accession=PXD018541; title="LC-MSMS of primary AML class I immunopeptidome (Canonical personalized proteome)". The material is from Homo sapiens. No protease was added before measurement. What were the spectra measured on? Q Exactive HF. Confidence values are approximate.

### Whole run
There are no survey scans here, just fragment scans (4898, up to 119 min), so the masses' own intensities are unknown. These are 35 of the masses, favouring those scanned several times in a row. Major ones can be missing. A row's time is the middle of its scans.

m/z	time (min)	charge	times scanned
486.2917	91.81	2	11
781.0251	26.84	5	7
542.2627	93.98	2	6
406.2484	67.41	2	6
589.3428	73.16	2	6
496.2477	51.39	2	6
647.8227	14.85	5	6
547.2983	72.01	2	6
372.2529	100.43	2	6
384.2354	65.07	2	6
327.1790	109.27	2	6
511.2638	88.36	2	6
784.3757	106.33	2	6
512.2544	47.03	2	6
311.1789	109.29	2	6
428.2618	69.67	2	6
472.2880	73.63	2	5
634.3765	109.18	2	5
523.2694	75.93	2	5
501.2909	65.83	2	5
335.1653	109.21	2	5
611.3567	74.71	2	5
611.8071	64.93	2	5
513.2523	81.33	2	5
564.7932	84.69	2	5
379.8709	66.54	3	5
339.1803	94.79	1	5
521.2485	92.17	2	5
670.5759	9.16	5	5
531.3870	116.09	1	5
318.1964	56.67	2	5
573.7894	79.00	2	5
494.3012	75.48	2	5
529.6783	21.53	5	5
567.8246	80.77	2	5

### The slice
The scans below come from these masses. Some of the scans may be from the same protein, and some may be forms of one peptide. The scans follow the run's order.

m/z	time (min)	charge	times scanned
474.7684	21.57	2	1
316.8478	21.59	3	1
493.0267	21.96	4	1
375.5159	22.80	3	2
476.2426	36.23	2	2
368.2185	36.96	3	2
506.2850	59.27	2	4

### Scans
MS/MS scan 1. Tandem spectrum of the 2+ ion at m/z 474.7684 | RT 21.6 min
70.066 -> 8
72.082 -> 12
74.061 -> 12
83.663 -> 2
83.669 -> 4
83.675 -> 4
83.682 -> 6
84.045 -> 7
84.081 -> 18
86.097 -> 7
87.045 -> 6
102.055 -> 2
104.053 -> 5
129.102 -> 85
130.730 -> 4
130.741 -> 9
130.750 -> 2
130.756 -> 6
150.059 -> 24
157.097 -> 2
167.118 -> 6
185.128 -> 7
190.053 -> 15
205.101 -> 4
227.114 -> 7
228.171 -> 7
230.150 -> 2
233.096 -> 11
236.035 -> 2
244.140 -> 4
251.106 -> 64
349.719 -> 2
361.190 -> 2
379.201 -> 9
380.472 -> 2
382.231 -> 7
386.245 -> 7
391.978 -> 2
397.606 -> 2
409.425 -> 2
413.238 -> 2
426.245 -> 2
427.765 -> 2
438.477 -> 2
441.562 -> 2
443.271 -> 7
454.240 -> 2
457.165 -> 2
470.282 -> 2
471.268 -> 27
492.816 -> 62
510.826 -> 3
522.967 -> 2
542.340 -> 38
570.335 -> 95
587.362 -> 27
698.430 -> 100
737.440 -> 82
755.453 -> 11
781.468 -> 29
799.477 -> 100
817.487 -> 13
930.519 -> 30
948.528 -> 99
First choice: SRAGVVKTM (0.99)
Source protein: Protein c-Fos (FOS, P01100)
Fragment annotation:
70.066 -> 8 = unknown
72.082 -> 12 = imm(V)
74.061 -> 12 = imm(T)
83.663 -> 2 = unknown
83.669 -> 4 = unknown
83.675 -> 4 = unknown
83.682 -> 6 = unknown
84.045 -> 7 = unknown
84.081 -> 18 = imm(K-NH3)
86.097 -> 7 = unknown
87.045 -> 6 = unknown
102.055 -> 2 = unknown
104.053 -> 5 = imm(M)
129.102 -> 85 = internal GV-CO
130.730 -> 4 = unknown
130.741 -> 9 = unknown
130.750 -> 2 = unknown
130.756 -> 6 = unknown
150.059 -> 24 = y1
157.097 -> 2 = internal GV
167.118 -> 6 = unknown
185.128 -> 7 = unknown
190.053 -> 15 = unknown
205.101 -> 4 = unknown
227.114 -> 7 = b2-NH3
228.171 -> 7 = internal VK
230.150 -> 2 = internal KT
233.096 -> 11 = y2-H2O
236.035 -> 2 = unknown
244.140 -> 4 = b2
251.106 -> 64 = y2
349.719 -> 2 = b7 2+
361.190 -> 2 = y3-H2O
379.201 -> 9 = y3
380.472 -> 2 = unknown
382.231 -> 7 = unknown
386.245 -> 7 = unknown
391.978 -> 2 = unknown
397.606 -> 2 = unknown
409.425 -> 2 = unknown
413.238 -> 2 = unknown
426.245 -> 2 = unknown
427.765 -> 2 = unknown
438.477 -> 2 = unknown
441.562 -> 2 = unknown
443.271 -> 7 = a5
454.240 -> 2 = b5-NH3
457.165 -> 2 = unknown
470.282 -> 2 = unknown
471.268 -> 27 = b5
492.816 -> 62 = unknown
510.826 -> 3 = unknown
522.967 -> 2 = unknown
542.340 -> 38 = a6
570.335 -> 95 = b6
587.362 -> 27 = unknown
698.430 -> 100 = b7
737.440 -> 82 = unknown
755.453 -> 11 = unknown
781.468 -> 29 = b8-H2O
799.477 -> 100 = b8
817.487 -> 13 = unknown
930.519 -> 30 = unknown
948.528 -> 99 = p

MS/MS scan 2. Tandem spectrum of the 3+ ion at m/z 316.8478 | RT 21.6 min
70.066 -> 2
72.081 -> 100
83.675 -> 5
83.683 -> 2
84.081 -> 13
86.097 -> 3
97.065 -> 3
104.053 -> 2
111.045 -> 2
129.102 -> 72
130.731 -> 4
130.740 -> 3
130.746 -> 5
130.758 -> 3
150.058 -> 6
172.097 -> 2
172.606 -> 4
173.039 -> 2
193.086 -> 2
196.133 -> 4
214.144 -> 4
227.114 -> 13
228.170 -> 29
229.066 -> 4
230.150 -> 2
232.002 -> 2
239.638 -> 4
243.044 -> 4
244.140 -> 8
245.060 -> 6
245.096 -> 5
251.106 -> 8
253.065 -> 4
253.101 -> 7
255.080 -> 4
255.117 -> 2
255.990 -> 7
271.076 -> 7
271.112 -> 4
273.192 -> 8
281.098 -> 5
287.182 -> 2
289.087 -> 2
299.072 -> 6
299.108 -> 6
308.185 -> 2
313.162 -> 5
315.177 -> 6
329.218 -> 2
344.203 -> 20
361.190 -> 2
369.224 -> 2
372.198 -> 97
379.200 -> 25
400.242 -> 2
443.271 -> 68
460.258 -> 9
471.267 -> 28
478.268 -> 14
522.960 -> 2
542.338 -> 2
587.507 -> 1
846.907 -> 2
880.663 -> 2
Same neutral mass as scan 1, at another charge and at about the same time. The peaks in common include scan 1's b2, b5, y1, y2 and y3.
First choice: SRAGVVKTM (0.99)
Source protein: Protein c-Fos (FOS, P01100)
Fragment annotation:
70.066 -> 2 = unknown
72.081 -> 100 = imm(V)
83.675 -> 5 = unknown
83.683 -> 2 = unknown
84.081 -> 13 = imm(K-NH3)
86.097 -> 3 = unknown
97.065 -> 3 = unknown
104.053 -> 2 = imm(M)
111.045 -> 2 = unknown
129.102 -> 72 = unknown
130.731 -> 4 = unknown
130.740 -> 3 = unknown
130.746 -> 5 = unknown
130.758 -> 3 = unknown
150.058 -> 6 = y1
172.097 -> 2 = unknown
172.606 -> 4 = unknown
173.039 -> 2 = unknown
193.086 -> 2 = unknown
196.133 -> 4 = unknown
214.144 -> 4 = unknown
227.114 -> 13 = b2-NH3
228.170 -> 29 = internal VK
229.066 -> 4 = unknown
230.150 -> 2 = internal KT
232.002 -> 2 = unknown
239.638 -> 4 = y4 2+
243.044 -> 4 = unknown
244.140 -> 8 = b2
245.060 -> 6 = unknown
245.096 -> 5 = unknown
251.106 -> 8 = y2
253.065 -> 4 = unknown
253.101 -> 7 = unknown
255.080 -> 4 = unknown
255.117 -> 2 = unknown
255.990 -> 7 = unknown
271.076 -> 7 = unknown
271.112 -> 4 = unknown
273.192 -> 8 = unknown
281.098 -> 5 = unknown
287.182 -> 2 = a3
289.087 -> 2 = unknown
299.072 -> 6 = unknown
299.108 -> 6 = unknown
308.185 -> 2 = unknown
313.162 -> 5 = unknown
315.177 -> 6 = b3
329.218 -> 2 = internal VKT
344.203 -> 20 = a4
361.190 -> 2 = y3-H2O
369.224 -> 2 = unknown
372.198 -> 97 = b4
379.200 -> 25 = y3
400.242 -> 2 = b8 2+
443.271 -> 68 = a5
460.258 -> 9 = y4-H2O
471.267 -> 28 = b5
478.268 -> 14 = y4
522.960 -> 2 = unknown
542.338 -> 2 = unknown
587.507 -> 1 = unknown
846.907 -> 2 = unknown
880.663 -> 2 = unknown

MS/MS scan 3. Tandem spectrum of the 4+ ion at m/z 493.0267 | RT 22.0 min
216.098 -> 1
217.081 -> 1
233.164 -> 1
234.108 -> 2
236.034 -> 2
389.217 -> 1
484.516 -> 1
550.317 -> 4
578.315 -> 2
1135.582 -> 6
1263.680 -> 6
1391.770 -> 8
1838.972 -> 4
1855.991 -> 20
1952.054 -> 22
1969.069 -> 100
First choice: HRNGIKKPRSQRYESL (0.60); anything else (0.40)
Source protein: Large ribosomal subunit protein eL29 (RPL29, P47914), if the peptide is right
Fragment annotation:
216.098 -> 1 = unknown
217.081 -> 1 = unknown
233.164 -> 1 = unknown
234.108 -> 2 = unknown
236.034 -> 2 = unknown
389.217 -> 1 = unknown
484.516 -> 1 = unknown
550.317 -> 4 = a5
578.315 -> 2 = b5
1135.582 -> 6 = y9
1263.680 -> 6 = y10
1391.770 -> 8 = y11
1838.972 -> 4 = unknown
1855.991 -> 20 = unknown
1952.054 -> 22 = unknown
1969.069 -> 100 = unknown

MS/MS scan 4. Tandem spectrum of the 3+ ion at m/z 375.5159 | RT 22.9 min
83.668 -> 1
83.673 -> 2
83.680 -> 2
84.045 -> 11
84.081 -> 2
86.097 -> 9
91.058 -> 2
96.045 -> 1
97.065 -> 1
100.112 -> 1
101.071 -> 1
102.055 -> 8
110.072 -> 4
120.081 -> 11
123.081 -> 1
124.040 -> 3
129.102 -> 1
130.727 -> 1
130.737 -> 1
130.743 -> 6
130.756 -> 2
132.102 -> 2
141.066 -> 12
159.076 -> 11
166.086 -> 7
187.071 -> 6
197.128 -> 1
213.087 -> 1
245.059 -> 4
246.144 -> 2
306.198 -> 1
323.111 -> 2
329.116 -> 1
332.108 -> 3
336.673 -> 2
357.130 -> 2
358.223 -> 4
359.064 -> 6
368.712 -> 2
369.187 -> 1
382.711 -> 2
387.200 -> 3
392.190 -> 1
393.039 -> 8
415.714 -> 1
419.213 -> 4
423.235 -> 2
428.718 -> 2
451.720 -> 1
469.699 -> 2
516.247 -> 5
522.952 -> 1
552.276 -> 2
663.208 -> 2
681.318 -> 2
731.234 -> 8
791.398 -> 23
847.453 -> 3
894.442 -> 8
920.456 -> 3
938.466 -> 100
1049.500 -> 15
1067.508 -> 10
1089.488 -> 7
First choice: GETREERTF (0.99)
Source protein: Plastin-2 (LCP1, P13796) (or a close relative)
Fragment annotation:
83.668 -> 1 = unknown
83.673 -> 2 = unknown
83.680 -> 2 = unknown
84.045 -> 11 = imm(E-H2O)
84.081 -> 2 = unknown
86.097 -> 9 = unknown
91.058 -> 2 = unknown
96.045 -> 1 = unknown
97.065 -> 1 = unknown
100.112 -> 1 = unknown
101.071 -> 1 = unknown
102.055 -> 8 = imm(E)
110.072 -> 4 = unknown
120.081 -> 11 = imm(F)
123.081 -> 1 = unknown
124.040 -> 3 = unknown
129.102 -> 1 = unknown
130.727 -> 1 = unknown
130.737 -> 1 = unknown
130.743 -> 6 = unknown
130.756 -> 2 = unknown
132.102 -> 2 = unknown
141.066 -> 12 = unknown
159.076 -> 11 = a2
166.086 -> 7 = y1
187.071 -> 6 = b2
197.128 -> 1 = unknown
213.087 -> 1 = unknown
245.059 -> 4 = unknown
246.144 -> 2 = unknown
306.198 -> 1 = unknown
323.111 -> 2 = unknown
329.116 -> 1 = unknown
332.108 -> 3 = unknown
336.673 -> 2 = unknown
357.130 -> 2 = unknown
358.223 -> 4 = unknown
359.064 -> 6 = unknown
368.712 -> 2 = unknown
369.187 -> 1 = internal ETR-H2O
382.711 -> 2 = unknown
387.200 -> 3 = internal ETR
392.190 -> 1 = unknown
393.039 -> 8 = unknown
415.714 -> 1 = unknown
419.213 -> 4 = y6 2+
423.235 -> 2 = y3
428.718 -> 2 = unknown
451.720 -> 1 = unknown
469.699 -> 2 = unknown
516.247 -> 5 = unknown
522.952 -> 1 = unknown
552.276 -> 2 = y4
663.208 -> 2 = unknown
681.318 -> 2 = y5
731.234 -> 8 = unknown
791.398 -> 23 = unknown
847.453 -> 3 = unknown
894.442 -> 8 = unknown
920.456 -> 3 = y7-H2O
938.466 -> 100 = y7
1049.500 -> 15 = y8-H2O
1067.508 -> 10 = y8
1089.488 -> 7 = unknown

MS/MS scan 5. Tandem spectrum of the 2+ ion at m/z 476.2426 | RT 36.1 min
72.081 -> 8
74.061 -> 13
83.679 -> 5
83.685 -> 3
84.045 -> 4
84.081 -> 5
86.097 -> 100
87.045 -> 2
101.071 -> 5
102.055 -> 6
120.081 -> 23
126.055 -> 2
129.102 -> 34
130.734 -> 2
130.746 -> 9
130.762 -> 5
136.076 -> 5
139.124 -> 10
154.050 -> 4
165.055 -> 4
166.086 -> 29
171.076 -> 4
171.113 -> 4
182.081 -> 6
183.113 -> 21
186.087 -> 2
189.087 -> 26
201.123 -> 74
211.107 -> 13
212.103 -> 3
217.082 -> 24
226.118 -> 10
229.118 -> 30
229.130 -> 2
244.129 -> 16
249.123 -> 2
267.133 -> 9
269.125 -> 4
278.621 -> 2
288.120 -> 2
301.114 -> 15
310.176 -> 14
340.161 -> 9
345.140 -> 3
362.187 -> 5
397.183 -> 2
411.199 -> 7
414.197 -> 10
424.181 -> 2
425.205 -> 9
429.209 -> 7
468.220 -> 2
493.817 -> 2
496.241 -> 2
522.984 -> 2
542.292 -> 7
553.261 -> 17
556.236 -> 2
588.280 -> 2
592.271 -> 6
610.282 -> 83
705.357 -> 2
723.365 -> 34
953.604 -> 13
First choice: EVIGGADKY (0.99)
Source protein: Thymidine kinase, cytosolic (TK1, P04183)
Fragment annotation:
72.081 -> 8 = imm(V)
74.061 -> 13 = unknown
83.679 -> 5 = unknown
83.685 -> 3 = unknown
84.045 -> 4 = imm(E-H2O)
84.081 -> 5 = imm(K-NH3)
86.097 -> 100 = imm(L/I)
87.045 -> 2 = unknown
101.071 -> 5 = unknown
102.055 -> 6 = a1
120.081 -> 23 = unknown
126.055 -> 2 = unknown
129.102 -> 34 = unknown
130.734 -> 2 = unknown
130.746 -> 9 = unknown
130.762 -> 5 = unknown
136.076 -> 5 = imm(Y)
139.124 -> 10 = unknown
154.050 -> 4 = unknown
165.055 -> 4 = unknown
166.086 -> 29 = unknown
171.076 -> 4 = unknown
171.113 -> 4 = internal IG
182.081 -> 6 = y1
183.113 -> 21 = unknown
186.087 -> 2 = internal GGA
189.087 -> 26 = unknown
201.123 -> 74 = a2
211.107 -> 13 = b2-H2O
212.103 -> 3 = unknown
217.082 -> 24 = unknown
226.118 -> 10 = unknown
229.118 -> 30 = b2
229.130 -> 2 = unknown
244.129 -> 16 = internal DK
249.123 -> 2 = unknown
267.133 -> 9 = unknown
269.125 -> 4 = unknown
278.621 -> 2 = unknown
288.120 -> 2 = unknown
301.114 -> 15 = internal GGAD
310.176 -> 14 = y2
340.161 -> 9 = unknown
345.140 -> 3 = unknown
362.187 -> 5 = y7 2+
397.183 -> 2 = unknown
411.199 -> 7 = unknown
414.197 -> 10 = unknown
424.181 -> 2 = unknown
425.205 -> 9 = y3
429.209 -> 7 = unknown
468.220 -> 2 = unknown
493.817 -> 2 = unknown
496.241 -> 2 = y4
522.984 -> 2 = unknown
542.292 -> 7 = unknown
553.261 -> 17 = y5
556.236 -> 2 = unknown
588.280 -> 2 = unknown
592.271 -> 6 = y6-H2O
610.282 -> 83 = y6
705.357 -> 2 = y7-H2O
723.365 -> 34 = y7
953.604 -> 13 = unknown

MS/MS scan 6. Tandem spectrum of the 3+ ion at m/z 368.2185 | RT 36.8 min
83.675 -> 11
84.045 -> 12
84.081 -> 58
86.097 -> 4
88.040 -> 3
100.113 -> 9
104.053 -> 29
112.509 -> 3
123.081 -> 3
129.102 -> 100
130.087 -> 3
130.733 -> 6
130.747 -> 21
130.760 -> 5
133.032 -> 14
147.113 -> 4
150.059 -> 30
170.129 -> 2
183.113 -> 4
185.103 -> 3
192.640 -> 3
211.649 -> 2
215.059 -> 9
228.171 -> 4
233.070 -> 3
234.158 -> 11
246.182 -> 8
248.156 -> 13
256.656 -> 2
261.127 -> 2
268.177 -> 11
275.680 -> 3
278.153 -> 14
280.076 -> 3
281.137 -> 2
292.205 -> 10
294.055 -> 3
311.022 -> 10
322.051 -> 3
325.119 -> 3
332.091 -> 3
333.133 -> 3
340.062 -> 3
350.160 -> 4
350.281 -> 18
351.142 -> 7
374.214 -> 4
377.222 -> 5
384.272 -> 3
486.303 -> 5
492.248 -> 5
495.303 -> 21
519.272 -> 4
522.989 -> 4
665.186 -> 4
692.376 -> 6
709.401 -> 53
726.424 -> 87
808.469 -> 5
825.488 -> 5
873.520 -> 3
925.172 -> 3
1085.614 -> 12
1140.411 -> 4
First choice: KRVQVDVKM (0.99)
Source protein: Transcription intermediary factor 1-beta (TRIM28, Q13263)
Fragment annotation:
83.675 -> 11 = unknown
84.045 -> 12 = imm(Q-NH3)
84.081 -> 58 = imm(K-NH3)
86.097 -> 4 = unknown
88.040 -> 3 = imm(D)
100.113 -> 9 = unknown
104.053 -> 29 = imm(M)
112.509 -> 3 = unknown
123.081 -> 3 = unknown
129.102 -> 100 = unknown
130.087 -> 3 = unknown
130.733 -> 6 = unknown
130.747 -> 21 = unknown
130.760 -> 5 = unknown
133.032 -> 14 = unknown
147.113 -> 4 = unknown
150.059 -> 30 = y1
170.129 -> 2 = unknown
183.113 -> 4 = unknown
185.103 -> 3 = unknown
192.640 -> 3 = b3 2+
211.649 -> 2 = unknown
215.059 -> 9 = unknown
228.171 -> 4 = internal VK
233.070 -> 3 = unknown
234.158 -> 11 = unknown
246.182 -> 8 = unknown
248.156 -> 13 = b4-NH3 2+
256.656 -> 2 = unknown
261.127 -> 2 = y2-NH3
268.177 -> 11 = b2-NH3
275.680 -> 3 = unknown
278.153 -> 14 = y2
280.076 -> 3 = unknown
281.137 -> 2 = unknown
292.205 -> 10 = unknown
294.055 -> 3 = unknown
311.022 -> 10 = unknown
322.051 -> 3 = unknown
325.119 -> 3 = unknown
332.091 -> 3 = unknown
333.133 -> 3 = unknown
340.062 -> 3 = unknown
350.160 -> 4 = unknown
350.281 -> 18 = unknown
351.142 -> 7 = unknown
374.214 -> 4 = unknown
377.222 -> 5 = y3
384.272 -> 3 = b3
486.303 -> 5 = unknown
492.248 -> 5 = y4
495.303 -> 21 = b4-NH3
519.272 -> 4 = unknown
522.989 -> 4 = unknown
665.186 -> 4 = unknown
692.376 -> 6 = unknown
709.401 -> 53 = b6-NH3
726.424 -> 87 = b6
808.469 -> 5 = b7-NH3
825.488 -> 5 = b7
873.520 -> 3 = unknown
925.172 -> 3 = unknown
1085.614 -> 12 = unknown
1140.411 -> 4 = unknown

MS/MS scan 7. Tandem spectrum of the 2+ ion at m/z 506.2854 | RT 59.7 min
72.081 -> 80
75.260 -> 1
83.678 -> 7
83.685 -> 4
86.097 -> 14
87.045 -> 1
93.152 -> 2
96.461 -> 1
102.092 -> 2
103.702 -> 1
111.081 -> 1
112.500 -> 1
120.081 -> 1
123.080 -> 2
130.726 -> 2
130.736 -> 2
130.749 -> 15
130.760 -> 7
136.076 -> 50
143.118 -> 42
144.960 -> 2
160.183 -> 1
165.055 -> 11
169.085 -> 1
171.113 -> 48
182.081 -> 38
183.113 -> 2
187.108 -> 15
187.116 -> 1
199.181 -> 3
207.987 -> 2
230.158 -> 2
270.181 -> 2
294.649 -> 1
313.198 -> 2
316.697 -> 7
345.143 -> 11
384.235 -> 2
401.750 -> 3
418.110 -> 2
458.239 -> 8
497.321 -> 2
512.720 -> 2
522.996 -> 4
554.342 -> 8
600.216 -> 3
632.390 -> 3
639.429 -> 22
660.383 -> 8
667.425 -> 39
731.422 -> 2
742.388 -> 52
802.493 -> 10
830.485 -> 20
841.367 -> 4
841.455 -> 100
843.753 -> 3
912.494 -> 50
First choice: VAVGRALYY (0.99)
Source protein: DNA damage-binding protein 1 (DDB1, Q16531)
Fragment annotation:
72.081 -> 80 = imm(V)
75.260 -> 1 = unknown
83.678 -> 7 = unknown
83.685 -> 4 = unknown
86.097 -> 14 = imm(L/I)
87.045 -> 1 = unknown
93.152 -> 2 = unknown
96.461 -> 1 = unknown
102.092 -> 2 = unknown
103.702 -> 1 = unknown
111.081 -> 1 = unknown
112.500 -> 1 = unknown
120.081 -> 1 = unknown
123.080 -> 2 = unknown
130.726 -> 2 = unknown
130.736 -> 2 = unknown
130.749 -> 15 = unknown
130.760 -> 7 = unknown
136.076 -> 50 = imm(Y)
143.118 -> 42 = a2
144.960 -> 2 = unknown
160.183 -> 1 = unknown
165.055 -> 11 = unknown
169.085 -> 1 = unknown
171.113 -> 48 = b2
182.081 -> 38 = y1
183.113 -> 2 = unknown
187.108 -> 15 = unknown
187.116 -> 1 = unknown
199.181 -> 3 = unknown
207.987 -> 2 = unknown
230.158 -> 2 = unknown
270.181 -> 2 = b3
294.649 -> 1 = unknown
313.198 -> 2 = internal VGR
316.697 -> 7 = unknown
345.143 -> 11 = y2
384.235 -> 2 = internal AVGR
401.750 -> 3 = unknown
418.110 -> 2 = unknown
458.239 -> 8 = unknown
497.321 -> 2 = unknown
512.720 -> 2 = unknown
522.996 -> 4 = unknown
554.342 -> 8 = b6
600.216 -> 3 = unknown
632.390 -> 3 = unknown
639.429 -> 22 = a7
660.383 -> 8 = unknown
667.425 -> 39 = b7
731.422 -> 2 = unknown
742.388 -> 52 = y6
802.493 -> 10 = a8
830.485 -> 20 = b8
841.367 -> 4 = unknown
841.455 -> 100 = y7
843.753 -> 3 = unknown
912.494 -> 50 = y8

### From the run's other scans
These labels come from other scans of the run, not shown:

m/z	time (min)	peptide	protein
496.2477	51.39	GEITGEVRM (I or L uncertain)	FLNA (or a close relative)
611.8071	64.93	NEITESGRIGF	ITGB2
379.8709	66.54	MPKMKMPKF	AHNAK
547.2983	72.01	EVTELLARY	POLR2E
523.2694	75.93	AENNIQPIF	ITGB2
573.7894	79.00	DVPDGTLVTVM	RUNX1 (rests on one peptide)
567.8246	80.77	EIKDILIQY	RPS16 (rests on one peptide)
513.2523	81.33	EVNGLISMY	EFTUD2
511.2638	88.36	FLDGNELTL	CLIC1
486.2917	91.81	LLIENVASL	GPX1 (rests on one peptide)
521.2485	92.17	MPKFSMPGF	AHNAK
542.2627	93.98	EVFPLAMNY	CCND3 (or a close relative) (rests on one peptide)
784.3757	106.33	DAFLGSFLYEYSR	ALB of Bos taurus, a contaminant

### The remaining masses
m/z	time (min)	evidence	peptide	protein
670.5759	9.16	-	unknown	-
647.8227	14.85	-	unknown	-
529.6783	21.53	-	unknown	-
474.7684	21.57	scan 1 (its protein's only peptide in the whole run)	SRAGVVKTM	FOS (rests on one peptide)
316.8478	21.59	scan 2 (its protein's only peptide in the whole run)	SRAGVVKTM	FOS (rests on one peptide)
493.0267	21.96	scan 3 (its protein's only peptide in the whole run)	HRNGIKKPRSQRYESL (uncertain)	RPL29, if the peptide is right (rests on one peptide)
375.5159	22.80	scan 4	GETREERTF	LCP1 (or a close relative)
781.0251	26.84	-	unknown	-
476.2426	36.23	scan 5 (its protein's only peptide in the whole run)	EVIGGADKY	TK1 (rests on one peptide)
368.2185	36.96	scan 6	KRVQVDVKM	TRIM28
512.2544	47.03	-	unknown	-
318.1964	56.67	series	likely a PEG-type polymer or detergent, one of a series 44.026 Da apart in neutral mass	-
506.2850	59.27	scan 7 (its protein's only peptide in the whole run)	VAVGRALYY	DDB1 (rests on one peptide)
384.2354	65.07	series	likely a PEG-type polymer or detergent, one of a series 44.026 Da apart in neutral mass	-
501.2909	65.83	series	likely a PEG-type polymer or detergent, one of a series 44.026 Da apart in neutral mass	-
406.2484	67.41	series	likely a PEG-type polymer or detergent, one of a series 44.026 Da apart in neutral mass	-
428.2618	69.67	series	likely a PEG-type polymer or detergent, one of a series 44.026 Da apart in neutral mass	-
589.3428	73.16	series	likely a PEG-type polymer or detergent, one of a series 44.026 Da apart in neutral mass	-
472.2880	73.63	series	likely a PEG-type polymer or detergent, one of a series 44.026 Da apart in neutral mass	-
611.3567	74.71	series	likely a PEG-type polymer or detergent, one of a series 44.026 Da apart in neutral mass	-
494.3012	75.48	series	likely a PEG-type polymer or detergent, one of a series 44.026 Da apart in neutral mass	-
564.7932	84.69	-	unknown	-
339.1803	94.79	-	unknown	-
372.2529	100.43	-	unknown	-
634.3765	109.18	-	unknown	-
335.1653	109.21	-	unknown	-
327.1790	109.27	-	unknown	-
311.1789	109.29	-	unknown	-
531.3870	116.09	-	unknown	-